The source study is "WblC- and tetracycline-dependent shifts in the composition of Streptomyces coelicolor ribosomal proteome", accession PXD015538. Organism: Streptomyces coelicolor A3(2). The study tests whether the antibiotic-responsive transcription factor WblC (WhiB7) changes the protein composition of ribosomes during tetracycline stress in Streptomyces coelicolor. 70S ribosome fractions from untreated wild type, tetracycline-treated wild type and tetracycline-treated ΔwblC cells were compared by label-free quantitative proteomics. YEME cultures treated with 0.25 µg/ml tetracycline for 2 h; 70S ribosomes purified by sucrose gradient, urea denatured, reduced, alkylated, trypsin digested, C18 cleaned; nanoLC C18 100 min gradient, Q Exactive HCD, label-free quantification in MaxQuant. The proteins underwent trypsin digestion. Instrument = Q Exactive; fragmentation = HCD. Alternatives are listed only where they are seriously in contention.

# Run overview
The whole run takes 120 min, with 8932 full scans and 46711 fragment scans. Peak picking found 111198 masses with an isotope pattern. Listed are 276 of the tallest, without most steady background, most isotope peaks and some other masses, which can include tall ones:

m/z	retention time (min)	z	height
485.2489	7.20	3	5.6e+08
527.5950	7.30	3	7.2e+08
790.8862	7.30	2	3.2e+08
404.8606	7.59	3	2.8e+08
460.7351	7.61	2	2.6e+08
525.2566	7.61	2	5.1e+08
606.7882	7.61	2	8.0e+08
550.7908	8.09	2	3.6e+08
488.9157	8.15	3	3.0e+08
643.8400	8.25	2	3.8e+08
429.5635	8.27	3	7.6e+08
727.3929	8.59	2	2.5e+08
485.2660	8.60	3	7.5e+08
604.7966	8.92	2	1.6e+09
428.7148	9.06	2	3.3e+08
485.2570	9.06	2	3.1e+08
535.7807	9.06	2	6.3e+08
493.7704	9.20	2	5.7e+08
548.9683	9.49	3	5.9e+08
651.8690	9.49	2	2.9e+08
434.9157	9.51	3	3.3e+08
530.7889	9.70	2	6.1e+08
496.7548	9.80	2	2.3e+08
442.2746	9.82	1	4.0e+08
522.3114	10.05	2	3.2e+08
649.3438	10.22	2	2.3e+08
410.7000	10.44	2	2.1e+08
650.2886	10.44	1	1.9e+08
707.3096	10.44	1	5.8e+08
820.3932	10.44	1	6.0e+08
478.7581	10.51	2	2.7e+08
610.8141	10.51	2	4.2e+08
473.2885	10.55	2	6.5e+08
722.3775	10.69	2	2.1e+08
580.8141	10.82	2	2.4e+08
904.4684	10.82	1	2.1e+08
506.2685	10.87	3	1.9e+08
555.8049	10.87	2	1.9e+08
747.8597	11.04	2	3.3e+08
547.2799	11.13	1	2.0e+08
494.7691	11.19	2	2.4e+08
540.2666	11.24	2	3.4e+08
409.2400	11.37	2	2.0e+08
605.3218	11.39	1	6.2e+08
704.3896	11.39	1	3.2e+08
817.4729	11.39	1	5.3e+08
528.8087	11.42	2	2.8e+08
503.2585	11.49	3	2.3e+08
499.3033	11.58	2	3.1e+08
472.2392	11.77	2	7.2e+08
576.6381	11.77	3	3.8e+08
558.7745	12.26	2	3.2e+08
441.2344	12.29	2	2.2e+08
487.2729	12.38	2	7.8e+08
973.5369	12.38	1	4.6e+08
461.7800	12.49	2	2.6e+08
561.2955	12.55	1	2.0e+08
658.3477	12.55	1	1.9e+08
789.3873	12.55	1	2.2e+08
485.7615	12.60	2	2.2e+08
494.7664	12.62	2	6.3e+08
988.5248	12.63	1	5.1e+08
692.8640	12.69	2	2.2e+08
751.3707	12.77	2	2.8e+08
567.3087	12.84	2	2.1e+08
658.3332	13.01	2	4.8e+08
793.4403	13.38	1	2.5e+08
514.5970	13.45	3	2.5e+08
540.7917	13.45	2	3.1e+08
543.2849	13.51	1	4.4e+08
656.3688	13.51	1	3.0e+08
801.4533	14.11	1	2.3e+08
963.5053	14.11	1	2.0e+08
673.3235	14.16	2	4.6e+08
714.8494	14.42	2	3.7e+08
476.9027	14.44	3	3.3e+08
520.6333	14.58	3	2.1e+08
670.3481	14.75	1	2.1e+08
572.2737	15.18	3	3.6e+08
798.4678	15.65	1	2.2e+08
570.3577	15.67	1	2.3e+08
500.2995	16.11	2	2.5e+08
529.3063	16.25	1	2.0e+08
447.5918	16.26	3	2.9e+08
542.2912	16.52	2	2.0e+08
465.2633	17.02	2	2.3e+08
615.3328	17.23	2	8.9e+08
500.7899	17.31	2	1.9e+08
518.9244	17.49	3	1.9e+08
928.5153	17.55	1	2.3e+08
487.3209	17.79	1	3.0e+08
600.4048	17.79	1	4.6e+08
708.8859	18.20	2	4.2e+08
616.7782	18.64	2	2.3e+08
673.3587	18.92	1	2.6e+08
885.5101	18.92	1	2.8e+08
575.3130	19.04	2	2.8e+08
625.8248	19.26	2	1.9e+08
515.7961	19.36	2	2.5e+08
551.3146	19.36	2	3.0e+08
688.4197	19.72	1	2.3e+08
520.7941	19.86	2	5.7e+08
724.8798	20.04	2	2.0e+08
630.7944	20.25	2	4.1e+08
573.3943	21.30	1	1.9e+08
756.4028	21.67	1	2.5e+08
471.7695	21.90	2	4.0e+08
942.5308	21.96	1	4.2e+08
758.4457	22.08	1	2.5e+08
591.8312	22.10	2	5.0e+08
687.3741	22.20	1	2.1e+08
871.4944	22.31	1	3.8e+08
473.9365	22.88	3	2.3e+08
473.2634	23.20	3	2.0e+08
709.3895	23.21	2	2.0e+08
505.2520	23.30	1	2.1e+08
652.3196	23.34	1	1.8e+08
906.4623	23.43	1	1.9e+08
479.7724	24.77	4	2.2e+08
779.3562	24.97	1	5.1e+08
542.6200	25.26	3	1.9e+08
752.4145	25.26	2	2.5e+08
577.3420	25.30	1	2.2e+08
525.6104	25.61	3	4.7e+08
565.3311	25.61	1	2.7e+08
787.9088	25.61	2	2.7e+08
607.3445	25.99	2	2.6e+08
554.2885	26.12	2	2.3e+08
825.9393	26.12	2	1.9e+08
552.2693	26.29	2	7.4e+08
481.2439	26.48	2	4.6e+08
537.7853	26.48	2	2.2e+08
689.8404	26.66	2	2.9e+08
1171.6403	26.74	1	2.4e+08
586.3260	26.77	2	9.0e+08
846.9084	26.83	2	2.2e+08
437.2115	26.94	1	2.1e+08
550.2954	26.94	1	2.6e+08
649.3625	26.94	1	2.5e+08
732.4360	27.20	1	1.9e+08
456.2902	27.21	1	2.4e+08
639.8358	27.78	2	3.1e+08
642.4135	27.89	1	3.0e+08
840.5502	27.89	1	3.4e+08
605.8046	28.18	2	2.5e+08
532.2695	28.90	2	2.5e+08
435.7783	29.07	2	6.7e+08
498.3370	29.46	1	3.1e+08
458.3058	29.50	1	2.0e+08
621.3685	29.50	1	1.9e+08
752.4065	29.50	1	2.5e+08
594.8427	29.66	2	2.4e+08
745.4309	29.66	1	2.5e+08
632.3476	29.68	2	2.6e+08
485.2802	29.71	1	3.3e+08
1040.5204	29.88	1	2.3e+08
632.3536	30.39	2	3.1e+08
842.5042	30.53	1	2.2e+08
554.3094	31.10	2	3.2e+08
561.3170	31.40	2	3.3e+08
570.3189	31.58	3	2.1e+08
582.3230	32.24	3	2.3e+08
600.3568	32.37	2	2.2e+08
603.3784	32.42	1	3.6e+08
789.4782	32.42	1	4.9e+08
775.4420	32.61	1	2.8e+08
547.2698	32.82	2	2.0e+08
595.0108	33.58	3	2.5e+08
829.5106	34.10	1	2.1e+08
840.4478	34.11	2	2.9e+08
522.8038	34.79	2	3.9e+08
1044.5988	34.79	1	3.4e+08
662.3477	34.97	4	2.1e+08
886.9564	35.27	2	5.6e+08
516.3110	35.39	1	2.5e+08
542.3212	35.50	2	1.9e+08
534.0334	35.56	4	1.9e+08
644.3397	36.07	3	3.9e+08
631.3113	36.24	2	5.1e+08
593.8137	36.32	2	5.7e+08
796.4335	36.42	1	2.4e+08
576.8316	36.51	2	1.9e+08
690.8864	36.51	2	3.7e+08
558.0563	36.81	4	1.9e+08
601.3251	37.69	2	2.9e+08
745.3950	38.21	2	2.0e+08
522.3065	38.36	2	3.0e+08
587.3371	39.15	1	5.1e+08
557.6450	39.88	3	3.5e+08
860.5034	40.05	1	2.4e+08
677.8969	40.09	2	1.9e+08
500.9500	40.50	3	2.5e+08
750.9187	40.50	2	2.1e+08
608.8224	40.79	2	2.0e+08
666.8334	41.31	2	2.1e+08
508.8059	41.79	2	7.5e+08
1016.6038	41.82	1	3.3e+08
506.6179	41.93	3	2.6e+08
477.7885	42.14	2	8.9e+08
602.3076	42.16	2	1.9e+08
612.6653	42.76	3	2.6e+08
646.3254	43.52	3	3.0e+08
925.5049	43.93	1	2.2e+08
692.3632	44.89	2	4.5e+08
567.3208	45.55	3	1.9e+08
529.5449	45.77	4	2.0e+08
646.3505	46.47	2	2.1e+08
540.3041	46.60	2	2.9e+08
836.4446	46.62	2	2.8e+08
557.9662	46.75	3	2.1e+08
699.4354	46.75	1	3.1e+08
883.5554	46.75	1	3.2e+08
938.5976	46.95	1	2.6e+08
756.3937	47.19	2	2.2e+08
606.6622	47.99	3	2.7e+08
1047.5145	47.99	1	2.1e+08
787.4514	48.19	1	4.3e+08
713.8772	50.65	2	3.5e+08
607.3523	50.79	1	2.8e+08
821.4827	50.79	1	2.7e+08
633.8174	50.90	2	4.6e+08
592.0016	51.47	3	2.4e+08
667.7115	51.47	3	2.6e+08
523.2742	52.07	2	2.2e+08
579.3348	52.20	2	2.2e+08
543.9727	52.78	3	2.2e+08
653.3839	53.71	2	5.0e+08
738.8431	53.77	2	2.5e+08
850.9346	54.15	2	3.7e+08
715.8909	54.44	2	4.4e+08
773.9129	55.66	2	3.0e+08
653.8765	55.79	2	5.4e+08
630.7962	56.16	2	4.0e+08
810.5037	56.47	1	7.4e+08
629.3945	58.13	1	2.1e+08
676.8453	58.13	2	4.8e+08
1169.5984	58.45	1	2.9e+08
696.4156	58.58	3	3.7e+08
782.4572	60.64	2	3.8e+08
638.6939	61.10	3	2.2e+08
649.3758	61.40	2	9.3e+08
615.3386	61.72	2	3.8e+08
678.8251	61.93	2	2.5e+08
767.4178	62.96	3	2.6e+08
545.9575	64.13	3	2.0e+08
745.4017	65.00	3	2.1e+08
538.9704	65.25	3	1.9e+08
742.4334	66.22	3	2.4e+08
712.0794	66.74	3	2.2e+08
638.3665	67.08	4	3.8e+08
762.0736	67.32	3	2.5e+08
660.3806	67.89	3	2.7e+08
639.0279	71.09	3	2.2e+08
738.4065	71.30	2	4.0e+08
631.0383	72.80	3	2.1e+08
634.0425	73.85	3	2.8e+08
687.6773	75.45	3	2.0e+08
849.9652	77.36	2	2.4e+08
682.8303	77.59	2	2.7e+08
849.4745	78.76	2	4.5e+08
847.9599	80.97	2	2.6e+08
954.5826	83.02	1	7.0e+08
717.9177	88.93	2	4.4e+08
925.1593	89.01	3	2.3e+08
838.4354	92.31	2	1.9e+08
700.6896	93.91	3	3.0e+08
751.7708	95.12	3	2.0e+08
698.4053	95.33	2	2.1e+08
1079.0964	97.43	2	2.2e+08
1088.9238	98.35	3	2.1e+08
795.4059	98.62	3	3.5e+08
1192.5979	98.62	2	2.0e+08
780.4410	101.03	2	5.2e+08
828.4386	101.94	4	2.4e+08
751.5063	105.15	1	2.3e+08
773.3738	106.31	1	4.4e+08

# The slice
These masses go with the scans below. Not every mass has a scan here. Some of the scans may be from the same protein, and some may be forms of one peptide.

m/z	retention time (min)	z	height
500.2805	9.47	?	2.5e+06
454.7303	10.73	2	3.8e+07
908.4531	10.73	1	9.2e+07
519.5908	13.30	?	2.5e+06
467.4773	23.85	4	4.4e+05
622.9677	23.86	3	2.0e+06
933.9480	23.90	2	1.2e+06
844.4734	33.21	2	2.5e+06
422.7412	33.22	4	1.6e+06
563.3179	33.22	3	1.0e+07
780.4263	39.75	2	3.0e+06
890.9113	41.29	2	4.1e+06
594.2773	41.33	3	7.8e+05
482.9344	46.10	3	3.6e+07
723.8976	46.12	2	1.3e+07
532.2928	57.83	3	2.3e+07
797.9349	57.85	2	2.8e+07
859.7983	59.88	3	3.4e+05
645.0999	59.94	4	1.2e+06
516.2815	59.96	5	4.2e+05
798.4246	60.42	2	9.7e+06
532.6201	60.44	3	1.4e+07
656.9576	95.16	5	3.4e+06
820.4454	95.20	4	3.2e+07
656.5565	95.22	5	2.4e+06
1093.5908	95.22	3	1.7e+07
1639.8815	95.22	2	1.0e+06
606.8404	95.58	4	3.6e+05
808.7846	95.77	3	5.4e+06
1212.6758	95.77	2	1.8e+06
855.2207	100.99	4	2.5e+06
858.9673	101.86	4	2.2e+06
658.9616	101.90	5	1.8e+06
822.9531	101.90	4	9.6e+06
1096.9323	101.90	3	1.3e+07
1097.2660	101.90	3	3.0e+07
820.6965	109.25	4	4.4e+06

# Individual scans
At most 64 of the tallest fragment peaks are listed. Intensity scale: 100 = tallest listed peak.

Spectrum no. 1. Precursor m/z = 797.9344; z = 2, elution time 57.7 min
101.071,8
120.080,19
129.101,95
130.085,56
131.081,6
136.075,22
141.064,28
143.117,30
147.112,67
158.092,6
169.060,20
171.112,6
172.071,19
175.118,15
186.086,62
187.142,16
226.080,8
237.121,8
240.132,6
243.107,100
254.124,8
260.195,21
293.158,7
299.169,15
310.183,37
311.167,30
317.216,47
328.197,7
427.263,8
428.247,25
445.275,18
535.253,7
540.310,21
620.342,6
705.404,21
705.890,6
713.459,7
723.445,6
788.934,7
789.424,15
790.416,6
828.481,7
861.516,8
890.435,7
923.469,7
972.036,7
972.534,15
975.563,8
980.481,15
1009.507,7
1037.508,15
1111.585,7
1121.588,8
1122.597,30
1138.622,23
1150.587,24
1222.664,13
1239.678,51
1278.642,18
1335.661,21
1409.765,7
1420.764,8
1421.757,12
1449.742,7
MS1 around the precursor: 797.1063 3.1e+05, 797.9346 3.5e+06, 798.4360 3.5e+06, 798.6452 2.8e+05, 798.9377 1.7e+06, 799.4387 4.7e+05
Suggested sequence: ANGITYNRFIQGLK
Chance of being right: 0.99
Peak annotations: imm. Q at 101.07; imm. F at 120.08; y1-H2O+ at 129.10; y1-NH3+ at 130.09; imm. Y at 136.08; GI-CO internal at 143.12; y1+ at 147.11; a2+ at 158.09; b2-NH3+ at 169.06; GI internal at 171.11; NG internal at 172.07; b2+ at 186.09; b3-NH3+ at 226.08; b3+ at 243.11; y2+ at 260.20; IQG internal at 299.17; y3+ at 317.22; y4-H2O+ at 427.26; y4-NH3+ at 428.25; y4+ at 445.28; y10++ at 620.34; y12++ at 705.40; parent-H2O++ at 788.93; parent-NH3++ at 789.42; y7+ at 861.52; b8+ at 890.44; y8+ at 975.56; a9+ at 1009.51; b9+ at 1037.51; y9-NH3+ at 1121.59; a10+ at 1122.60; y9+ at 1138.62; b10+ at 1150.59; y10-NH3+ at 1222.66; y10+ at 1239.68; b11+ at 1278.64; b12+ at 1335.66; y12+ at 1409.77

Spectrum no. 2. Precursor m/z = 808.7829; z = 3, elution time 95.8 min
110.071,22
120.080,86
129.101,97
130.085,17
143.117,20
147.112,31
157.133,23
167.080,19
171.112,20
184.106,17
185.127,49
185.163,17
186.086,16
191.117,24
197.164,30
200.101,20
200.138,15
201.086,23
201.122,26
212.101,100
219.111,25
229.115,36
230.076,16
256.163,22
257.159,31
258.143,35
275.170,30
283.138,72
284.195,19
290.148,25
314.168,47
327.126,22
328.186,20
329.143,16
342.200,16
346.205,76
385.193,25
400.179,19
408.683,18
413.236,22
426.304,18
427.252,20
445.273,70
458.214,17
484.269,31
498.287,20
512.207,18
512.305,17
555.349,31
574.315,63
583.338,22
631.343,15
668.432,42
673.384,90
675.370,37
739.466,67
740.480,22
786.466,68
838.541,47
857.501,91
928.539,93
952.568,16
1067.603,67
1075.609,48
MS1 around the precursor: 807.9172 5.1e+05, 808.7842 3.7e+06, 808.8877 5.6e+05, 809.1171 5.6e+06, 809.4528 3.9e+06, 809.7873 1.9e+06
Suggested sequence: KILAELAVNDPNAFAALVEVAQK
Chance of being right: 0.99
Peak annotations: imm. F at 120.08; y1-H2O+ at 129.10; y1-NH3+ at 130.09; AV-CO internal at 143.12; y1+ at 147.11; LA-CO internal at 157.13; AV internal at 171.11; PN-CO internal at 184.11; LA internal at 185.13; NA internal at 186.09; AF-CO internal at 191.12; AQ internal at 200.10; AE internal at 201.09; VE-CO internal at 201.12; PN internal at 212.10; AF internal at 219.11; VE internal at 229.12; ND internal at 230.08; AAL internal at 256.16; y2-H2O+ at 257.16; y2-NH3+ at 258.14; y2+ at 275.17; PNA internal at 283.14; LAV internal at 284.20; AFA internal at 290.15; LAE internal at 314.17; NDP internal at 327.13; y6-H2O++ at 328.19; VND internal at 329.14; LVE internal at 342.20; y3+ at 346.21; AVND internal at 400.18; ELAV internal at 413.24; b4+ at 426.30; ILAE internal at 427.25; y4+ at 445.27; b5+ at 555.35; y5+ at 574.32; b12-NH3++ at 631.34; b6+ at 668.43; y6+ at 673.38; b13++ at 675.37; b7+ at 739.47; y7+ at 786.47; b8+ at 838.54; y8+ at 857.50; y9+ at 928.54; b9+ at 952.57; b10+ at 1067.60; y10+ at 1075.61

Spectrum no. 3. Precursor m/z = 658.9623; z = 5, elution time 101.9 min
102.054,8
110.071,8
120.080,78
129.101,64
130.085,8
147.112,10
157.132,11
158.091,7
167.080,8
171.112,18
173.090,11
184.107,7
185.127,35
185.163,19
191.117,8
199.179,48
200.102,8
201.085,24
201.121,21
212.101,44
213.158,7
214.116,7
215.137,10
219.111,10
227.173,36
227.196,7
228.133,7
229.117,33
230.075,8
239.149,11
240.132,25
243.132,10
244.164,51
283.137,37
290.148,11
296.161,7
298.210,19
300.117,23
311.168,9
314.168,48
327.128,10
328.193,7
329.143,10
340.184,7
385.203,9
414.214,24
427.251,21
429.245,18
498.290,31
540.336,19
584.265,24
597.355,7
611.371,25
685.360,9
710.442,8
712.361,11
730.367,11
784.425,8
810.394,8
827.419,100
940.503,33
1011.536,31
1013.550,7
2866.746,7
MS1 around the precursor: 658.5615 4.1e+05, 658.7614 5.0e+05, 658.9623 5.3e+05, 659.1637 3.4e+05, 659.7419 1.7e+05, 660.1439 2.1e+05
Suggested sequence: ILAELAVNDPNAFAALVEVAQKALPSDVNAPK picked at isotope +2
Chance of being right: 0.85
Peak annotations: imm. E at 102.05; imm. F at 120.08; y1-H2O+ at 129.10; y1-NH3+ at 130.09; y1+ at 147.11; LA-CO internal at 157.13; AV internal at 171.11; AE-CO internal at 173.09; PN-CO internal at 184.11; LA internal at 185.13; LV-CO internal at 185.16; AF-CO internal at 191.12; a2+ at 199.18; AQ internal at 200.10; AE internal at 201.09; VE-CO internal at 201.12; PN internal at 212.10; LV internal at 213.16; VN internal at 214.12; EL-CO internal at 215.14; AF internal at 219.11; b2+ at 227.17; VE internal at 229.12; ND internal at 230.08; EL internal at 243.13; y2+ at 244.16; PNA internal at 283.14; AFA internal at 290.15; LAE-H2O internal at 296.16; b3+ at 298.21; PSD internal at 300.12; LAE internal at 314.17; NDP internal at 327.13; AQK internal at 328.19; VND internal at 329.14; AELA internal at 385.20; y8++ at 414.21; b4+ at 427.25; y4+ at 429.25; b5+ at 540.34; PSDVNA internal at 584.27; b6+ at 611.37; b7+ at 710.44; y7-H2O+ at 712.36; y7+ at 730.37; y8-NH3+ at 810.39; y8+ at 827.42; y9+ at 940.50; y10+ at 1011.54

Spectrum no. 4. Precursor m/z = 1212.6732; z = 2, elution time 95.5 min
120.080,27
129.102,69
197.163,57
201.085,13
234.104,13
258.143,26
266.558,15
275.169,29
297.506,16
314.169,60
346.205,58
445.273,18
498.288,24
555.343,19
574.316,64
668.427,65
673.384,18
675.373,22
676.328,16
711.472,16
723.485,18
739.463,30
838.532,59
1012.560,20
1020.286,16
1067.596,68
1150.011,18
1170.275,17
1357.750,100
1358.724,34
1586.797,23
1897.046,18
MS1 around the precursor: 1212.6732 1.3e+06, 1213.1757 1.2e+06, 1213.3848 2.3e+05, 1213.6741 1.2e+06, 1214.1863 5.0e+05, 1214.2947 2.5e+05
Same neutral mass as scan 2, at another charge and at about the same time. The peaks in common include that scan's b8+, b10+, b13++, y2+, y3+, y4+, y5+ and y6+.
Suggested sequence: KILAELAVNDPNAFAALVEVAQK
Chance of being right: 0.99
Peak annotations: imm. F at 120.08; y1-H2O+ at 129.10; AE internal at 201.09; y2-NH3+ at 258.14; y2+ at 275.17; LAE internal at 314.17; y3+ at 346.21; y4+ at 445.27; b5+ at 555.34; y5+ at 574.32; b6+ at 668.43; y6+ at 673.38; b13++ at 675.37; a7+ at 711.47; b7+ at 739.46; b8+ at 838.53; b10+ at 1067.60; y13+ at 1357.75; y15+ at 1586.80

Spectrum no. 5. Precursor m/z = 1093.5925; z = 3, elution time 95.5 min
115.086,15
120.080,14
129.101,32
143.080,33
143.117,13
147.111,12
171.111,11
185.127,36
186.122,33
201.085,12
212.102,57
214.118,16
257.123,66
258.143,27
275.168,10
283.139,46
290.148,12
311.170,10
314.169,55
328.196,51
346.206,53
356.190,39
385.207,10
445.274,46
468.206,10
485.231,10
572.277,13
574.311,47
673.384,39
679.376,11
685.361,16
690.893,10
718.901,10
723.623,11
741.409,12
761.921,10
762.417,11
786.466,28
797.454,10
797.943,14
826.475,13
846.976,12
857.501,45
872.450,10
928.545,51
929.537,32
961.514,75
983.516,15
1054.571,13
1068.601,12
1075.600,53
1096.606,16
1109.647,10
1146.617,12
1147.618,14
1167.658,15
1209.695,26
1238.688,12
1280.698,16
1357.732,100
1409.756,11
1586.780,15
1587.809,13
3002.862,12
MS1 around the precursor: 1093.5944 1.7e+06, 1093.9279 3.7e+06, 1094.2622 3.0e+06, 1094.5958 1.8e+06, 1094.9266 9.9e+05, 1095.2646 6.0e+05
Against scan 4, this peptide measures about 854.42 Da heavier. The peaks in common include scan 4's y2+, y3+, y4+, y5+, y6+, y13+ and y15+. Moved by the same mass: that scan's b5+ to 1409.76 (b13+ here).
Suggested sequence: AANVEVDRKILAELAVNDPNAFAALVEVAQK
Chance of being right: 0.99
Peak annotations: a2+ at 115.09; imm. F at 120.08; y1-H2O+ at 129.10; b2+ at 143.08; AV-CO internal at 143.12; y1+ at 147.11; AV internal at 171.11; LA internal at 185.13; NV-CO internal at 186.12; AE internal at 201.09; PN internal at 212.10; NV internal at 214.12; b3+ at 257.12; y2-NH3+ at 258.14; y2+ at 275.17; PNA internal at 283.14; AFA internal at 290.15; LAE internal at 314.17; y6-H2O++ at 328.20; y3+ at 346.21; b4+ at 356.19; AELA internal at 385.21; y4+ at 445.27; b5-NH3+ at 468.21; b5+ at 485.23; PNAFAA internal at 572.28; y5+ at 574.31; y6+ at 673.38; y13++ at 679.38; b14++ at 761.92; b14++ isotope at 762.42; y7+ at 786.47; b15++ at 797.45; b16++ at 846.98; y8+ at 857.50; y9+ at 928.55; b18++ at 961.51; b9+ at 983.52; a10+ at 1068.60; y10+ at 1075.60; b10+ at 1096.61; b11+ at 1209.70; y13+ at 1357.73; b13+ at 1409.76; y15+ at 1586.78

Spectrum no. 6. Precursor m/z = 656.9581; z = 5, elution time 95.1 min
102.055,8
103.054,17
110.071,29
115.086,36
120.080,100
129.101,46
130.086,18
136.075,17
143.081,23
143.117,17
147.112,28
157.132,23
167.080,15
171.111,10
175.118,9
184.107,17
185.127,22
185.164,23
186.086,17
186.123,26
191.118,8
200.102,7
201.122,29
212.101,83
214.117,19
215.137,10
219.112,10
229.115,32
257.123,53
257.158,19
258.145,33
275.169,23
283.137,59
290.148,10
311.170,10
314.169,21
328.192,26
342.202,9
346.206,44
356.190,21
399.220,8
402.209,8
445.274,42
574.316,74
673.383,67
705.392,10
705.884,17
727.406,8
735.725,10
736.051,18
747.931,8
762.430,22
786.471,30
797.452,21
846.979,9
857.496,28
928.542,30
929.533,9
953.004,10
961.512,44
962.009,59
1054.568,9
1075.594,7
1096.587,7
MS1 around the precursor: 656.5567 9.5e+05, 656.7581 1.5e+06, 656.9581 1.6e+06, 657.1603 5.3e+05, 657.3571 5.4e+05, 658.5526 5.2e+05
Suggested sequence: AANVEVDRKILAELAVNDPNAFAALVEVAQK picked at isotope +2
Chance of being right: 0.95
Peak annotations: imm. E at 102.06; a2+ at 115.09; imm. F at 120.08; y1-H2O+ at 129.10; y1-NH3+ at 130.09; b2+ at 143.08; AV-CO internal at 143.12; y1+ at 147.11; LA-CO internal at 157.13; AV internal at 171.11; PN-CO internal at 184.11; LA internal at 185.13; AN internal at 186.09; NV-CO internal at 186.12; AF-CO internal at 191.12; AQ internal at 200.10; VE-CO internal at 201.12; PN internal at 212.10; NV internal at 214.12; AF internal at 219.11; VE internal at 229.12; b3+ at 257.12; y2-H2O+ at 257.16; y2-NH3+ at 258.15; y2+ at 275.17; PNA internal at 283.14; AFA internal at 290.15; LAE internal at 314.17; y6-H2O++ at 328.19; LVE internal at 342.20; y3+ at 346.21; b4+ at 356.19; VEVA internal at 399.22; y4+ at 445.27; y5+ at 574.32; y6+ at 673.38; b13++ at 705.39; y7+ at 786.47; b15++ at 797.45; b16++ at 846.98; y8+ at 857.50; y9+ at 928.54; b18-NH3++ at 953.00; b18++ at 961.51; b18++ isotope at 962.01

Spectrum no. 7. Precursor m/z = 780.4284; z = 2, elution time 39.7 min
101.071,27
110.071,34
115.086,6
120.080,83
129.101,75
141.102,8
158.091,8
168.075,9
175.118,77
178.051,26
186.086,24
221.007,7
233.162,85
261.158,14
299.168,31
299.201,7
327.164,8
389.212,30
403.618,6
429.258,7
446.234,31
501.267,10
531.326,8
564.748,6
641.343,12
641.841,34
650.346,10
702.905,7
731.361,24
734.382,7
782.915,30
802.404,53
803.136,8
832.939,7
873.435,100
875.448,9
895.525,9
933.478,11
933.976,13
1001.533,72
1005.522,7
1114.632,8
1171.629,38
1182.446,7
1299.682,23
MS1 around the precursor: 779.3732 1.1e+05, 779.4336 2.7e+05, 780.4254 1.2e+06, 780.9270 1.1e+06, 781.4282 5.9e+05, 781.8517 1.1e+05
Suggested sequence: FIQGLKAANVEVDR
Chance of being right: 0.99
Peak annotations: imm. Q at 101.07; imm. F at 120.08; y1-NH3+ at 158.09; y1+ at 175.12; QG internal at 186.09; a2+ at 233.16; b2+ at 261.16; IQG internal at 299.17; b3+ at 389.21; b4+ at 446.23; y9++ at 501.27; y12-H2O++ at 641.34; y12-NH3++ at 641.84; y12++ at 650.35; y6+ at 731.36; y7+ at 802.40; y8+ at 873.44; y9+ at 1001.53; y10+ at 1114.63; b11+ at 1171.63; y12+ at 1299.68

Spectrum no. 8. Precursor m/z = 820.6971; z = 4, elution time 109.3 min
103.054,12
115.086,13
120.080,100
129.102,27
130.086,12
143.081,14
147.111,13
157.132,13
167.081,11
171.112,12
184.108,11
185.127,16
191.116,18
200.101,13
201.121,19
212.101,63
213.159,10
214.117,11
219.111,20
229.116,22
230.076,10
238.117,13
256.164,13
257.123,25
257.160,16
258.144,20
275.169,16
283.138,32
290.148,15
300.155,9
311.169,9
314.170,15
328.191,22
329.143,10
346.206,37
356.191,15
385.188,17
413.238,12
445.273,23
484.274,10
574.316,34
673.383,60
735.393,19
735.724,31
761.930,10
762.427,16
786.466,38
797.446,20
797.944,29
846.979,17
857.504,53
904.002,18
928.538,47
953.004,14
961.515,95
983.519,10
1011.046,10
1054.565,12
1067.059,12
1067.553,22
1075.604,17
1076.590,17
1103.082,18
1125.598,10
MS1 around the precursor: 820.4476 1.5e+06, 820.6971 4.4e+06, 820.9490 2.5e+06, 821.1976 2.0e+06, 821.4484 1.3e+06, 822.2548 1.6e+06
Suggested sequence: AANVEVDRKILAELAVNDPNAFAALVEVAQK picked at isotope +1
Chance of being right: 0.90
Not ruled out: AANVEVDRKILAELAVNDPN[+0.9840]AFAALVEVAQK (prob. 0.05)
Peak annotations (best match): a2+ at 115.09; imm. F at 120.08; y1-H2O+ at 129.10; y1-NH3+ at 130.09; b2+ at 143.08; y1+ at 147.11; LA-CO internal at 157.13; AV internal at 171.11; PN-CO internal at 184.11; LA internal at 185.13; AF-CO internal at 191.12; AQ internal at 200.10; VE-CO internal at 201.12; PN internal at 212.10; LV internal at 213.16; NV internal at 214.12; AF internal at 219.11; VE internal at 229.12; ND internal at 230.08; AAL internal at 256.16; b3+ at 257.12; y2-H2O+ at 257.16; y2-NH3+ at 258.14; y2+ at 275.17; PNA internal at 283.14; AFA internal at 290.15; EVA internal at 300.16; LAE internal at 314.17; y6-H2O++ at 328.19; VND internal at 329.14; y3+ at 346.21; b4+ at 356.19; ELAV internal at 413.24; y4+ at 445.27; y5+ at 574.32; y6+ at 673.38; b21+++ at 735.39; b21+++ isotope at 735.72; b14++ at 761.93; b14++ isotope at 762.43; y7+ at 786.47; b15++ at 797.45; b15++ isotope at 797.94; b16++ at 846.98; y8+ at 857.50; b17++ at 904.00; y9+ at 928.54; b18-NH3++ at 953.00; b18++ at 961.52; b9+ at 983.52; b20++ at 1067.06; b20++ isotope at 1067.55; y10+ at 1075.60

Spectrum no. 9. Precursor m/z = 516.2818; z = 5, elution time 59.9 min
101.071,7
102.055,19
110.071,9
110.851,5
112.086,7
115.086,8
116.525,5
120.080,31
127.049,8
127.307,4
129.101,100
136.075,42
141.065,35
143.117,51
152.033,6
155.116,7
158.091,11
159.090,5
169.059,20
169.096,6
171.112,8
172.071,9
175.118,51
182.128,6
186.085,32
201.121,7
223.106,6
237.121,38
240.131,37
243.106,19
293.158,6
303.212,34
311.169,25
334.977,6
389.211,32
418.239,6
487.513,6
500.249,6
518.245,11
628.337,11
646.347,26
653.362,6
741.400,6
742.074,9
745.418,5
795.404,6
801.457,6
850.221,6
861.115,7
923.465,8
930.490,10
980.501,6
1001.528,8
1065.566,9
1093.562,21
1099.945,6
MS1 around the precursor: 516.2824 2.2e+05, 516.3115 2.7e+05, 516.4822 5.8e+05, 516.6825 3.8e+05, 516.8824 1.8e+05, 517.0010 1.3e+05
Suggested sequence: ANGITYNRFIQGLKAANVEVDRK
Chance of being right: 0.90
Peak annotations: imm. Q at 101.07; imm. E at 102.06; imm. R-NH3 at 112.09; imm. F at 120.08; y1-H2O+ at 129.10; imm. Y at 136.08; a2+ at 158.09; b2-NH3+ at 169.06; b2+ at 186.09; b3+ at 243.11; y2+ at 303.21; y3+ at 418.24; y5-H2O+ at 628.34; y5+ at 646.35; y17+++ at 653.36; y19+++ at 741.40; y6+ at 745.42; y8+ at 930.49; y9+ at 1001.53

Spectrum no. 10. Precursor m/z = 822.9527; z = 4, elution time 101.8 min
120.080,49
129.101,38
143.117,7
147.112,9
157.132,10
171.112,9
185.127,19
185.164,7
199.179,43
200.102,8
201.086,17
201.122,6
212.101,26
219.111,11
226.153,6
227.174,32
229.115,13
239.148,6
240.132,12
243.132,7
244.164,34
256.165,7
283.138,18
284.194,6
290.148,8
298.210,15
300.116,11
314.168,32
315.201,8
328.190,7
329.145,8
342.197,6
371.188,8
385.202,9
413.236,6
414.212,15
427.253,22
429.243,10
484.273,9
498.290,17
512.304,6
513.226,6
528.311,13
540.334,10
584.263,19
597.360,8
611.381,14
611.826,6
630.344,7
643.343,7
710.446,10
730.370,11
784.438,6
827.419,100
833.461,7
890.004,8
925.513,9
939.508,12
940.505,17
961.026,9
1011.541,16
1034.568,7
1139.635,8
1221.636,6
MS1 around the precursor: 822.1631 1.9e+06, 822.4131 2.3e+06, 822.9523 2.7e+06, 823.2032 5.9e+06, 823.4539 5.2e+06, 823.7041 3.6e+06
Suggested sequence: ILAELAVNDPNAFAALVEVAQKALPSDVNAPK
Chance of being right: 0.90
Peak annotations: imm. F at 120.08; y1-H2O+ at 129.10; AV-CO internal at 143.12; y1+ at 147.11; LA-CO internal at 157.13; AV internal at 171.11; LA internal at 185.13; a2+ at 199.18; AQ internal at 200.10; AE internal at 201.09; VE-CO internal at 201.12; PN internal at 212.10; AF internal at 219.11; y2-H2O+ at 226.15; b2+ at 227.17; VE internal at 229.12; EL internal at 243.13; y2+ at 244.16; AAL internal at 256.17; PNA internal at 283.14; LAV internal at 284.19; AFA internal at 290.15; b3+ at 298.21; PSD internal at 300.12; LAE internal at 314.17; y3+ at 315.20; VND internal at 329.15; LVE internal at 342.20; ELAV internal at 413.24; y8++ at 414.21; b4+ at 427.25; y4+ at 429.24; PSDVN internal at 513.23; y5+ at 528.31; b5+ at 540.33; PSDVNA internal at 584.26; y6+ at 643.34; b7+ at 710.45; y7+ at 730.37; y8+ at 827.42; y16++ at 833.46; y17++ at 890.00; y18++ at 925.51; b9+ at 939.51; y9+ at 940.51; y19++ at 961.03; y10+ at 1011.54; y20++ at 1034.57; y11+ at 1139.64; b12+ at 1221.64

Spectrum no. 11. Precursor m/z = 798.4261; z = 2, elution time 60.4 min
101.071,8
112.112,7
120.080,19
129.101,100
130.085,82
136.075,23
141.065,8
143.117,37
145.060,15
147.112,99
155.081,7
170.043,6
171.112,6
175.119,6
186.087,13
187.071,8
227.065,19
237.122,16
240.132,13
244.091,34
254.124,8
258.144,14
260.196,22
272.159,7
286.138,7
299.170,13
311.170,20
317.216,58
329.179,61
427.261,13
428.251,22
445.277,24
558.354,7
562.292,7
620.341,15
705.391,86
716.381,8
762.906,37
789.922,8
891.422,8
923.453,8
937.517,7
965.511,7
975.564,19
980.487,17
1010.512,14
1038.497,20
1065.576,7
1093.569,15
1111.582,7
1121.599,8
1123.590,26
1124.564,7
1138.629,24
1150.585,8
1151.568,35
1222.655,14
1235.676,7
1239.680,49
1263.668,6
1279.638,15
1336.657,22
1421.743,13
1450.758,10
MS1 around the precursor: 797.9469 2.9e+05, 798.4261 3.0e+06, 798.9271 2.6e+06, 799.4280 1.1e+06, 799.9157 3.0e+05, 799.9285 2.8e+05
Relative to scan 1, the neutral mass is about 0.98 Da heavier. Shared peaks include that scan's y2+, y3+, y4+, y8+, y9+, y10+, y10++ and y12++. Moved by the same mass: scan 1's b2+ to 187.07, b3+ to 244.09, b8+ to 891.42, b9+ to 1038.50, b10+ to 1151.57.
Suggested sequence: AN[+0.9840]GITYNRFIQGLK
Chance of being right: 0.99
Peak annotations: imm. Q at 101.07; imm. F at 120.08; y1-H2O+ at 129.10; y1-NH3+ at 130.09; imm. Y at 136.08; GI-CO internal at 143.12; y1+ at 147.11; b2-NH3+ at 170.04; GI internal at 171.11; QG internal at 186.09; b2+ at 187.07; b3-NH3+ at 227.07; b3+ at 244.09; y2+ at 260.20; GIT internal at 272.16; N[+0.9840]GI internal at 286.14; IQG internal at 299.17; y3+ at 317.22; y4-H2O+ at 427.26; y4-NH3+ at 428.25; y4+ at 445.28; y5+ at 558.35; y10++ at 620.34; y12++ at 705.39; y13++ at 762.91; parent-NH3++ at 789.92; b8+ at 891.42; y8+ at 975.56; b9+ at 1038.50; y9-NH3+ at 1121.60; y9+ at 1138.63; b10+ at 1151.57; y10-NH3+ at 1222.66; y10+ at 1239.68; b11+ at 1279.64; b12+ at 1336.66

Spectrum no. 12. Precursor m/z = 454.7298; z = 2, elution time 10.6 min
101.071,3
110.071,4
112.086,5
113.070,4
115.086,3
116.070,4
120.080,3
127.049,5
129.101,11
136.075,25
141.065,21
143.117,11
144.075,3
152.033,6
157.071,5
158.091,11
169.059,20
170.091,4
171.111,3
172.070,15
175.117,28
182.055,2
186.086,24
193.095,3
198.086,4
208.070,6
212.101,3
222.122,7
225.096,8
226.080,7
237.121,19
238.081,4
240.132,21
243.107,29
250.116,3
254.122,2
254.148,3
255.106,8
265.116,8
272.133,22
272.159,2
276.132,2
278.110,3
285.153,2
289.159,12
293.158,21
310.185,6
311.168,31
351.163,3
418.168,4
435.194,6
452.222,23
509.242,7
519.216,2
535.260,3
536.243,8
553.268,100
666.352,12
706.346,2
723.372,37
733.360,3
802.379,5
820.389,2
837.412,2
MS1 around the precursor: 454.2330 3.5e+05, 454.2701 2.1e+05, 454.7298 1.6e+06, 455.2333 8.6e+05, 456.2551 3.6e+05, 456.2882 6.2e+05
Relative to scan 1, this peptide measures about 686.41 Da lighter. Recurring here: scan 1's b2+ and b3+. Shifted by that mass: scan 1's y8+ to 289.16 (y2+ here), y9+ to 452.22 (y3+ here), y10+ to 553.27 (y4+ here), y12+ to 723.37 (y6+ here).
Suggested sequence: ANGITYNR
Chance of being right: 0.99
Peak annotations: imm. R-NH3 at 112.09; imm. Y at 136.08; GI-CO internal at 143.12; NG-CO internal at 144.08; a2+ at 158.09; b2-NH3+ at 169.06; GI internal at 171.11; NG internal at 172.07; y1+ at 175.12; b2+ at 186.09; b3-H2O+ at 225.10; b3-NH3+ at 226.08; TY-CO internal at 237.12; b3+ at 243.11; YN-CO internal at 250.12; GIT-H2O internal at 254.15; TY internal at 265.12; y2-NH3+ at 272.13; GIT internal at 272.16; YN internal at 278.11; NGI internal at 285.15; y2+ at 289.16; y3-NH3+ at 435.19; y3+ at 452.22; y4-H2O+ at 535.26; y4-NH3+ at 536.24; y4+ at 553.27; y5+ at 666.35; y6-NH3+ at 706.35; y6+ at 723.37; y7-NH3+ at 820.39; y7+ at 837.41

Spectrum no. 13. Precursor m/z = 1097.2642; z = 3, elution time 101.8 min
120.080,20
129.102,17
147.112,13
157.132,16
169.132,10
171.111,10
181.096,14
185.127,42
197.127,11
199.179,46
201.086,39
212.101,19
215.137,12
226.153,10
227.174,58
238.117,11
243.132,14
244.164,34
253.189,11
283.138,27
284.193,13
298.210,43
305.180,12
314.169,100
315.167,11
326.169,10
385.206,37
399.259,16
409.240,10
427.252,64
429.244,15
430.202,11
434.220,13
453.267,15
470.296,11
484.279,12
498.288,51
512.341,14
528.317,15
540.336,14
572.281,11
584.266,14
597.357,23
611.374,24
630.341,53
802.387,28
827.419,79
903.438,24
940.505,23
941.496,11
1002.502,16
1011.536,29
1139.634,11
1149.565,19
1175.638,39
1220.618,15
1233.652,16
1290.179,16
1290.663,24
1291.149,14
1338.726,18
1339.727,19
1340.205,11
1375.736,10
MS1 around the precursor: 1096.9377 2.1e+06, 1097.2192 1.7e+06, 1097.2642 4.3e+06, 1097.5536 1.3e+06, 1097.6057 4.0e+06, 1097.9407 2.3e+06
Suggested sequence: ILAELAVNDPNAFAALVEVAQKALPSDVNAPK picked at isotope +1
Chance of being right: 0.80
Not ruled out: ILAELAVN[+0.9840]DPNAFAALVEVAQKALPSDVNAPK (prob. 0.15)
Peak annotations (best match): imm. F at 120.08; y1-H2O+ at 129.10; y1+ at 147.11; LA-CO internal at 157.13; AV internal at 171.11; LA internal at 185.13; a2+ at 199.18; AE internal at 201.09; PN internal at 212.10; EL-CO internal at 215.14; y2-H2O+ at 226.15; b2+ at 227.17; EL internal at 243.13; y2+ at 244.16; PNA internal at 283.14; LAV internal at 284.19; b3+ at 298.21; LAE internal at 314.17; AELA internal at 385.21; a4+ at 399.26; b4-H2O+ at 409.24; b4+ at 427.25; y4+ at 429.24; a5+ at 512.34; y5+ at 528.32; b5+ at 540.34; PNAFAA internal at 572.28; PSDVNA internal at 584.27; b6+ at 611.37; y8+ at 827.42; y9+ at 940.51; y10+ at 1011.54; y11+ at 1139.63; y23++ at 1175.64; y25++ at 1290.18; y13+ at 1338.73; y13+ isotope at 1339.73

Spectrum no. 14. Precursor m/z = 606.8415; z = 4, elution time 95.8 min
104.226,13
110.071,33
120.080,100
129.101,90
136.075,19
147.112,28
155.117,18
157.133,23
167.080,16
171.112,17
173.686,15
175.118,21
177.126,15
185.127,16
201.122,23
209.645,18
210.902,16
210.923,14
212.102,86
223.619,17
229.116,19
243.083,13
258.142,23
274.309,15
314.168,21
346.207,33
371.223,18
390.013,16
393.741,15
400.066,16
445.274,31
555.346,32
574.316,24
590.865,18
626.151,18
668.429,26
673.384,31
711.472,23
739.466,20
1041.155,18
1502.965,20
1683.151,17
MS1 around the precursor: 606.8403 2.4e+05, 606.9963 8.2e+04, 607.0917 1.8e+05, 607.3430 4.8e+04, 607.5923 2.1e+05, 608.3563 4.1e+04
The same neutral mass as scan 4, in a different charge state and at about the same time. Shared peaks include that scan's b5+, b6+, b7+, y3+, y4+, y5+ and y6+.
Suggested sequence: KILAELAVNDPNAFAALVEVAQK
Chance of being right: 0.90
Peak annotations: imm. F at 120.08; y1-H2O+ at 129.10; y1+ at 147.11; y2-NH3+ at 258.14; LAE internal at 314.17; y3+ at 346.21; y7++ at 393.74; y4+ at 445.27; b5+ at 555.35; y5+ at 574.32; b6+ at 668.43; y6+ at 673.38; a7+ at 711.47; b7+ at 739.47

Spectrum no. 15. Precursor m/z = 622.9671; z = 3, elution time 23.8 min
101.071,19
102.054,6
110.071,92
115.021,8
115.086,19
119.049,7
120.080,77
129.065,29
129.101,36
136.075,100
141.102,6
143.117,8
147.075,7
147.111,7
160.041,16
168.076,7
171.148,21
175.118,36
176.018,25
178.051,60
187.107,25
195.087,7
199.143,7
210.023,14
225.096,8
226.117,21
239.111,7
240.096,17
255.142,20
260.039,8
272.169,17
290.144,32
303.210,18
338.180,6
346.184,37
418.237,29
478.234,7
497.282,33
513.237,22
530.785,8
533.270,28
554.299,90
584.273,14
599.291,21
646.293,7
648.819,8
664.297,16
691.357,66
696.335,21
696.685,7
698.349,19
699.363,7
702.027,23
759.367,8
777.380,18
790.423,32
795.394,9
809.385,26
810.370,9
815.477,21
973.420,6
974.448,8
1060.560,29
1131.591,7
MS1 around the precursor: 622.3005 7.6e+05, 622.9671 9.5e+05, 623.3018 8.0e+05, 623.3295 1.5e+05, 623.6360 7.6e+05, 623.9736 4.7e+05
Suggested sequence: EQVTHSLVYNYN[+0.9840]DRK
Chance of being right: 0.98
Peak annotations: imm. Q at 101.07; a1+ at 102.05; imm. H at 110.07; y1-H2O+ at 129.10; imm. Y at 136.08; y1+ at 147.11; b2-H2O+ at 240.10; y2+ at 303.21; VTH internal at 338.18; y3+ at 418.24; y4+ at 533.27; b6-H2O+ at 664.30; y5+ at 696.34; b7-H2O+ at 777.38; b7+ at 795.39; y6+ at 810.37; y7+ at 973.42

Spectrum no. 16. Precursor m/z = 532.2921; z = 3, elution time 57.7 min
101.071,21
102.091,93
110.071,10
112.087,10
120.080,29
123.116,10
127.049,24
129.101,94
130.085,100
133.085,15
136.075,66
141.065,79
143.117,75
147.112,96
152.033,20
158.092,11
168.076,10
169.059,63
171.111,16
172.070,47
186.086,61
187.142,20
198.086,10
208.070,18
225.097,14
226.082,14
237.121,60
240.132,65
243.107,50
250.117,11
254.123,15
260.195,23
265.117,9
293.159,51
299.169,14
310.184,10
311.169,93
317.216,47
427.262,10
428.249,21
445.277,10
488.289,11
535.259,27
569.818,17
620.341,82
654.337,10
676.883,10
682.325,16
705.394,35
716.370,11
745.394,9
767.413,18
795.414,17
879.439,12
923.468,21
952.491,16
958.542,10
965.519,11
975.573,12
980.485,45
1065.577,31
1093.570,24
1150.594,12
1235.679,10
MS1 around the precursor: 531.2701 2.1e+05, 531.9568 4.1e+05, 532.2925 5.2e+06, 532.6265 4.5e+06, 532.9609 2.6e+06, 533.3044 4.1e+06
The same neutral mass as scan 1, in a different charge state and at about the same time. Recurring here: scan 1's b10+, y1+, y2+, y3+, y4+, y8+, y10++ and y12++.
Suggested sequence: ANGITYNRFIQGLK
Chance of being right: 0.99
Peak annotations: imm. Q at 101.07; imm. R-NH3 at 112.09; imm. F at 120.08; y1-H2O+ at 129.10; y1-NH3+ at 130.09; imm. Y at 136.08; GI-CO internal at 143.12; y1+ at 147.11; a2+ at 158.09; b2-H2O+ at 168.08; b2-NH3+ at 169.06; GI internal at 171.11; NG internal at 172.07; b2+ at 186.09; b3-H2O+ at 225.10; b3-NH3+ at 226.08; TY-CO internal at 237.12; b3+ at 243.11; y2+ at 260.20; TY internal at 265.12; IQG internal at 299.17; y3+ at 317.22; y4-H2O+ at 427.26; y4-NH3+ at 428.25; y4+ at 445.28; y8++ at 488.29; TYNR internal at 535.26; y9++ at 569.82; y10++ at 620.34; y11++ at 676.88; y12++ at 705.39; b13-NH3++ at 716.37; y8-NH3+ at 958.54; y8+ at 975.57; b10+ at 1150.59

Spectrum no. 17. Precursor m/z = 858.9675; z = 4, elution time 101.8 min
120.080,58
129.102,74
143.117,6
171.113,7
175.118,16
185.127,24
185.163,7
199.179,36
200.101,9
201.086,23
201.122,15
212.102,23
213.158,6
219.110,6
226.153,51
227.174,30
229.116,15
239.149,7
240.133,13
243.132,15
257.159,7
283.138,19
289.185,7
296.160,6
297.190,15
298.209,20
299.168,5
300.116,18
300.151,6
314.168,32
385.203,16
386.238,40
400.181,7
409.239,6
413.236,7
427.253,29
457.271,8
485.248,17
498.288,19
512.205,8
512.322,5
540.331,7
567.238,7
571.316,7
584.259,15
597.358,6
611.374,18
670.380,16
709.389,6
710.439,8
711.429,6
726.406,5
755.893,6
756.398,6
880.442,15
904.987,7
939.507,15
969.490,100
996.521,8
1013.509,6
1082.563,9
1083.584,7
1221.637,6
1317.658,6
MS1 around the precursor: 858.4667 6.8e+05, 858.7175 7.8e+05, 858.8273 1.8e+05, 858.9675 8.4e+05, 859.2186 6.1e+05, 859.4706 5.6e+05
Suggested sequence: ILAELAVNDPNAFAALVEVAQKALPSDVNAPKAA picked at isotope +2
Chance of being right: 0.85
Peak annotations: imm. F at 120.08; AV-CO internal at 143.12; AV internal at 171.11; LA internal at 185.13; LV-CO internal at 185.16; a2+ at 199.18; AQ internal at 200.10; AE internal at 201.09; VE-CO internal at 201.12; PN internal at 212.10; LV internal at 213.16; AF internal at 219.11; PK internal at 226.15; b2+ at 227.17; VE internal at 229.12; EL internal at 243.13; QK internal at 257.16; PNA internal at 283.14; y3+ at 289.19; LAE-H2O internal at 296.16; APK internal at 297.19; b3+ at 298.21; VAQ internal at 299.17; PSD internal at 300.12; EVA internal at 300.15; LAE internal at 314.17; AELA internal at 385.20; y4+ at 386.24; AVND internal at 400.18; b4-H2O+ at 409.24; ELAV internal at 413.24; b4+ at 427.25; y5+ at 457.27; y10++ at 485.25; b5+ at 540.33; y6+ at 571.32; PSDVNA internal at 584.26; b6+ at 611.37; y7+ at 670.38; b7+ at 710.44; b9+ at 939.51; y10+ at 969.49; y11+ at 1082.56; b12+ at 1221.64

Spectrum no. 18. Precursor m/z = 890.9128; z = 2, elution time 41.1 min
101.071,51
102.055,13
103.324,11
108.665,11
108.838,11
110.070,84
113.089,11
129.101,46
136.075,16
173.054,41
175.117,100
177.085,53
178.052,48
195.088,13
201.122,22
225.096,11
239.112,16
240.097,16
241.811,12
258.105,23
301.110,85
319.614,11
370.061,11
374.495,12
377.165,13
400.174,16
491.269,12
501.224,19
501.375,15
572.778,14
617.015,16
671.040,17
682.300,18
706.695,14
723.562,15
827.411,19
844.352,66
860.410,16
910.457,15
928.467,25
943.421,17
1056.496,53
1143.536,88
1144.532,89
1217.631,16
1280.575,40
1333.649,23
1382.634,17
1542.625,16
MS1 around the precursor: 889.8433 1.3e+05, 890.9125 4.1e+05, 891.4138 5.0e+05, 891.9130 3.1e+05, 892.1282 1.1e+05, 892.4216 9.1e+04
Suggested sequence: [+43.0058]-EQVTHSLVYNYNDR
Chance of being right: 0.90
Peak annotations: imm. Q at 101.07; imm. E at 102.06; imm. H at 110.07; imm. Y at 136.08; b1+ at 173.05; y1+ at 175.12; VT internal at 201.12; HS internal at 225.10; TH internal at 239.11; b2+ at 301.11; b3+ at 400.17; b4+ at 501.22; y6+ at 844.35; y7+ at 943.42; y8+ at 1056.50; y9+ at 1143.54; y9+ isotope at 1144.53; y10+ at 1280.58

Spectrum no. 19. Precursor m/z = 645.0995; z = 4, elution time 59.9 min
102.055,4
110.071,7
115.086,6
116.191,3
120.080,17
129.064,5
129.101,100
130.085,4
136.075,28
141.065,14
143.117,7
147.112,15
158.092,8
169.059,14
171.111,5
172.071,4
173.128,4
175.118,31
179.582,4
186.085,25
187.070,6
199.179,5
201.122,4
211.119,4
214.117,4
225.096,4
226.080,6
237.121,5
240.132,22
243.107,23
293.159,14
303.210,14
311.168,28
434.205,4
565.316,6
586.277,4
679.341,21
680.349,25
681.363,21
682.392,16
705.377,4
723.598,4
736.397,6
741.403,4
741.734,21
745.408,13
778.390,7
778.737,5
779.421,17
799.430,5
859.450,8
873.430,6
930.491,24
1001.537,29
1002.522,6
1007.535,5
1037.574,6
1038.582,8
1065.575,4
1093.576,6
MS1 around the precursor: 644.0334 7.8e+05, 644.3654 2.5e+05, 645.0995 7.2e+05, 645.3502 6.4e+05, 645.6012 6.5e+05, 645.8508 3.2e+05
Same neutral mass as scan 9, in a different charge state and at about the same time. Recurring here: that scan's b2+, b3+, y2+, y6+, y8+, y9+ and y19+++.
Suggested sequence: ANGITYNRFIQGLKAANVEVDRK
Chance of being right: 0.90
Peak annotations: imm. E at 102.06; imm. F at 120.08; y1-H2O+ at 129.10; y1-NH3+ at 130.09; imm. Y at 136.08; y1+ at 147.11; a2+ at 158.09; b2-NH3+ at 169.06; b2+ at 186.09; b3-H2O+ at 225.10; b3-NH3+ at 226.08; b3+ at 243.11; y2+ at 303.21; y10++ at 565.32; y13-H2O++ at 705.38; y19+++ at 741.40; y6+ at 745.41; y7+ at 859.45; b8-NH3+ at 873.43; y8+ at 930.49; y9+ at 1001.54

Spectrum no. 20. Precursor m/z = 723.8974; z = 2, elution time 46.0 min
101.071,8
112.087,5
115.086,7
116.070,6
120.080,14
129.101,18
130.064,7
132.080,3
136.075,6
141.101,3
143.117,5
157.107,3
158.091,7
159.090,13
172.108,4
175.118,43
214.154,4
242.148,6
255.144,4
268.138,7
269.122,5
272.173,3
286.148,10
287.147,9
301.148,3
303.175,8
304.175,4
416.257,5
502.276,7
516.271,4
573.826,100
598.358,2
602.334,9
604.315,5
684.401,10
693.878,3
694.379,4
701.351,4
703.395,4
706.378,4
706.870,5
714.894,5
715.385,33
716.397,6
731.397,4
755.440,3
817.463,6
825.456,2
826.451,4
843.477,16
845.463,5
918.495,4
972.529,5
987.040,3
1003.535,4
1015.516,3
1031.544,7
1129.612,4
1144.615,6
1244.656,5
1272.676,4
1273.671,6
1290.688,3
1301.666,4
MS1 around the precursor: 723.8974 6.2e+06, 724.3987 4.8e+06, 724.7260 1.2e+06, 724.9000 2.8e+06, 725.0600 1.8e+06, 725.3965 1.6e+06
Suggested sequence: KGDFRQLWIQR
Chance of being right: 0.99
Peak annotations: imm. Q at 101.07; imm. R-NH3 at 112.09; imm. F at 120.08; y1-H2O+ at 157.11; y1-NH3+ at 158.09; imm. W at 159.09; y1+ at 175.12; QL-CO internal at 214.15; QL internal at 242.15; y2-NH3+ at 286.15; b3+ at 301.15; y2+ at 303.18; FR internal at 304.18; y3+ at 416.26; b8++ at 516.27; y8++ at 573.83; y4+ at 602.33; b5+ at 604.32; parent-H2O++ at 714.89; parent-NH3++ at 715.39; a7+ at 817.46; y6-NH3+ at 826.45; y6+ at 843.48; b7+ at 845.46; a8+ at 1003.54; b8+ at 1031.54; y8-NH3+ at 1129.61; b9+ at 1144.62; y9-NH3+ at 1244.66; b10+ at 1272.68; b10+ isotope at 1273.67; y10-NH3+ at 1301.67

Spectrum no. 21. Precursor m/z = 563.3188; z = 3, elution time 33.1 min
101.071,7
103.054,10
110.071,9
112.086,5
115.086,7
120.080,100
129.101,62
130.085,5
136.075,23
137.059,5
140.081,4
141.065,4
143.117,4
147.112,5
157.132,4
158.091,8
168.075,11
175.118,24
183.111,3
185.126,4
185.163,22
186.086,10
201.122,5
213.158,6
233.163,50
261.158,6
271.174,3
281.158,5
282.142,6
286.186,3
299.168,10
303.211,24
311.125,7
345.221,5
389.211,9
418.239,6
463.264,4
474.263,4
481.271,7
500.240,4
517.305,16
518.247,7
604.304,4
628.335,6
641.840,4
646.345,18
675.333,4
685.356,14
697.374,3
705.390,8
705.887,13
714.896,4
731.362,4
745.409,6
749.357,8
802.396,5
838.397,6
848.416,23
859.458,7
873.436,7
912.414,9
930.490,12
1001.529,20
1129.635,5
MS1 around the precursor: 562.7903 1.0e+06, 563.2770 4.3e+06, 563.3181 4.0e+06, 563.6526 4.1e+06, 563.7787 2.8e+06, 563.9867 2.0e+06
Compared with scan 7, this peptide measures about 128.09 Da heavier. The peaks in common include that scan's b2+ and b3+. Moved by the same mass: scan 7's y1+ to 303.21 (y2+ here), y6+ to 859.46 (y7+ here), y7+ to 930.49 (y8+ here), y8+ to 1001.53 (y9+ here), y9+ to 1129.64 (y10+ here).
Suggested sequence: FIQGLKAANVEVDRK
Chance of being right: 0.99
Peak annotations: imm. Q at 101.07; imm. R-NH3 at 112.09; imm. F at 120.08; y1-H2O+ at 129.10; y1-NH3+ at 130.09; y1+ at 147.11; QG-CO internal at 158.09; QG internal at 186.09; a2+ at 233.16; b2+ at 261.16; KAA internal at 271.17; y2-NH3+ at 286.19; IQG internal at 299.17; y2+ at 303.21; b3+ at 389.21; y3+ at 418.24; b9-H2O++ at 463.26; EVDR internal at 500.24; y4+ at 517.31; y5-H2O+ at 628.34; y5+ at 646.35; y13-H2O++ at 705.39; y13-NH3++ at 705.89; y6+ at 745.41; y7+ at 859.46; y8+ at 930.49; y9+ at 1001.53; y10+ at 1129.64
Likely co-fragmented peptide: IVYGAM[+15.9949]EGLR [z=2] - y1+ at 175.12; b2+ at 213.16; y3+ at 345.22; y4+ at 474.26; y7+ at 749.36; y8+ at 912.41

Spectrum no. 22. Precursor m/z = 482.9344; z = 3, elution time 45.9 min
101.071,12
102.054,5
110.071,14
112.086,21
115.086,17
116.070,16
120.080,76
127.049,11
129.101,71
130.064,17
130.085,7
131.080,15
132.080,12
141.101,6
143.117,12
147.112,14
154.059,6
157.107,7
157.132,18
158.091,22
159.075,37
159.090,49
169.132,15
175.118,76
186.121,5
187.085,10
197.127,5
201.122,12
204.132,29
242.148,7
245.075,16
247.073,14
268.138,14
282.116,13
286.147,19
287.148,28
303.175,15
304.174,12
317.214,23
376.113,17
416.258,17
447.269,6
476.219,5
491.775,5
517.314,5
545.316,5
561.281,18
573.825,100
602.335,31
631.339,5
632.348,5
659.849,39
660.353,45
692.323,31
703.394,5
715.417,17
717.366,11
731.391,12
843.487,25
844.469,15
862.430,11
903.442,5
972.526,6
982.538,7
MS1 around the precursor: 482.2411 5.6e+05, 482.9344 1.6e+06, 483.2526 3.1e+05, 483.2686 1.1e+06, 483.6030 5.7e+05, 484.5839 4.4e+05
The same neutral mass as scan 20, at another charge and at about the same time. Recurring here: that scan's y1+, y2+, y3+, y4+ and y8++.
Suggested sequence: KGDFRQLWIQR
Chance of being right: 0.99
Peak annotations: imm. Q at 101.07; imm. R-NH3 at 112.09; imm. F at 120.08; y1-H2O+ at 157.11; y1-NH3+ at 158.09; imm. W at 159.09; y1+ at 175.12; b2+ at 186.12; QL internal at 242.15; y2-NH3+ at 286.15; y2+ at 303.18; FR internal at 304.17; y3+ at 416.26; GDFR internal at 476.22; y7-NH3++ at 491.78; FRQL internal at 545.32; y8++ at 573.83; y4+ at 602.34; y9++ at 631.34; y10++ at 659.85; y10++ isotope at 660.35; y5+ at 715.42

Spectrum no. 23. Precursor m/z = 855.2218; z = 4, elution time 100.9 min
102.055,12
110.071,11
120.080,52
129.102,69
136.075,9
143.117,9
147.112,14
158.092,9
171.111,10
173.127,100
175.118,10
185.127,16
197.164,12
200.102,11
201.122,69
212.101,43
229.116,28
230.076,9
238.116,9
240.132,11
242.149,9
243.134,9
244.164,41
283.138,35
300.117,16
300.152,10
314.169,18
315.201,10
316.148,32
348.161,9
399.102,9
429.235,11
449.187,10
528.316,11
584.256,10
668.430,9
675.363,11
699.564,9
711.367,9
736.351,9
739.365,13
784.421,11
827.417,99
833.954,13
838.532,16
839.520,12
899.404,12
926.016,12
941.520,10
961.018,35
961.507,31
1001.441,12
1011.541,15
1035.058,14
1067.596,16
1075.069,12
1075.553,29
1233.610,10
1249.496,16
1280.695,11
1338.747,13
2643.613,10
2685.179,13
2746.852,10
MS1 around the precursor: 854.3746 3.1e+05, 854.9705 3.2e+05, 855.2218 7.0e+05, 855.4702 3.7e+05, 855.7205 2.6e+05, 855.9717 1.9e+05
Suggested sequence: KILAELAVNDPNAFAALVEVAQKALPSDVNAPK picked at isotope +1
Chance of being right: 0.90
Peak annotations: imm. E at 102.06; imm. F at 120.08; y1-H2O+ at 129.10; y1+ at 147.11; y2+ at 244.16; PNA internal at 283.14; PSD internal at 300.12; EVA internal at 300.15; LAE internal at 314.17; y3+ at 315.20; y5+ at 528.32; b6+ at 668.43; b13++ at 675.36; b15++ at 784.42; y8+ at 827.42; b8+ at 838.53; b18++ at 926.02; y10+ at 1011.54; b10+ at 1067.60

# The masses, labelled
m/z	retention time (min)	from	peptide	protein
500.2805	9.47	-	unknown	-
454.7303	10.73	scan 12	ANGITYNR	rplT
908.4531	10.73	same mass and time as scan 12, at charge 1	ANGITYNR	rplT
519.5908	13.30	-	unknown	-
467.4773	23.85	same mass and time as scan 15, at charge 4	EQVTHSLVYNYN[+0.9840]DRK	rplT
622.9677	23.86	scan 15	EQVTHSLVYNYN[+0.9840]DRK	rplT
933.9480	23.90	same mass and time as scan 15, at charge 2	EQVTHSLVYNYN[+0.9840]DRK	rplT
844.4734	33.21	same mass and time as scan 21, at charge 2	FIQGLKAANVEVDRK	rplT
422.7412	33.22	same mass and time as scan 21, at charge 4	FIQGLKAANVEVDRK	rplT
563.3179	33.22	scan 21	FIQGLKAANVEVDRK	rplT
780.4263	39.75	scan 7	FIQGLKAANVEVDR	rplT
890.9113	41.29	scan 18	[+43.0058]-EQVTHSLVYNYNDR	rplT
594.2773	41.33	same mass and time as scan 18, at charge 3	[+43.0058]-EQVTHSLVYNYNDR	rplT
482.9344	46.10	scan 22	KGDFRQLWIQR	rplT
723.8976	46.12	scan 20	KGDFRQLWIQR	rplT
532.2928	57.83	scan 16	ANGITYNRFIQGLK	rplT
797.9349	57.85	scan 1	ANGITYNRFIQGLK	rplT
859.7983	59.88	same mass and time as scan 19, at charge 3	ANGITYNRFIQGLKAANVEVDRK	rplT
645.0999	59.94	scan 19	ANGITYNRFIQGLKAANVEVDRK	rplT
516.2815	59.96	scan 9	ANGITYNRFIQGLKAANVEVDRK	rplT
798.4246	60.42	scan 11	AN[+0.9840]GITYNRFIQGLK	rplT
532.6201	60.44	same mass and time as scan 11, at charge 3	AN[+0.9840]GITYNRFIQGLK	rplT
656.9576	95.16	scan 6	AANVEVDRKILAELAVNDPNAFAALVEVAQK picked at isotope +2	rplT
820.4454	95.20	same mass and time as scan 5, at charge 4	AANVEVDRKILAELAVNDPNAFAALVEVAQK	rplT
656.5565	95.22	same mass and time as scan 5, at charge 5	AANVEVDRKILAELAVNDPNAFAALVEVAQK	rplT
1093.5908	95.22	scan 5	AANVEVDRKILAELAVNDPNAFAALVEVAQK	rplT
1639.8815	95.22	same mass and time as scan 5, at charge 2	AANVEVDRKILAELAVNDPNAFAALVEVAQK	rplT
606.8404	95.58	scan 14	KILAELAVNDPNAFAALVEVAQK	rplT
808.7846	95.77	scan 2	KILAELAVNDPNAFAALVEVAQK	rplT
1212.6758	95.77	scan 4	KILAELAVNDPNAFAALVEVAQK	rplT
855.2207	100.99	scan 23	KILAELAVNDPNAFAALVEVAQKALPSDVNAPK picked at isotope +1	rplT
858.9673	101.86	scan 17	ILAELAVNDPNAFAALVEVAQKALPSDVNAPKAA picked at isotope +2	rplT
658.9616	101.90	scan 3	ILAELAVNDPNAFAALVEVAQKALPSDVNAPK picked at isotope +2	rplT
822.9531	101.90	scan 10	ILAELAVNDPNAFAALVEVAQKALPSDVNAPK	rplT
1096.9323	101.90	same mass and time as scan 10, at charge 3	ILAELAVNDPNAFAALVEVAQKALPSDVNAPK	rplT
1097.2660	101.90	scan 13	ILAELAVNDPNAFAALVEVAQKALPSDVNAPK picked at isotope +1 (uncertain)	rplT
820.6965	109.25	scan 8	AANVEVDRKILAELAVNDPNAFAALVEVAQK picked at isotope +1	rplT

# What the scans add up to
- Scans 1, 2, 3, 4, 5, 6, 7, 8, 9, 10, 11, 12, 13, 14, 15, 16, 17, 18, 19, 20, 21, 22 and 23: 13 peptides of Large ribosomal subunit protein bL20 (rplT, O88058). These scans cover residues 37-51, 54-64 and 71-127 of its 127 residues.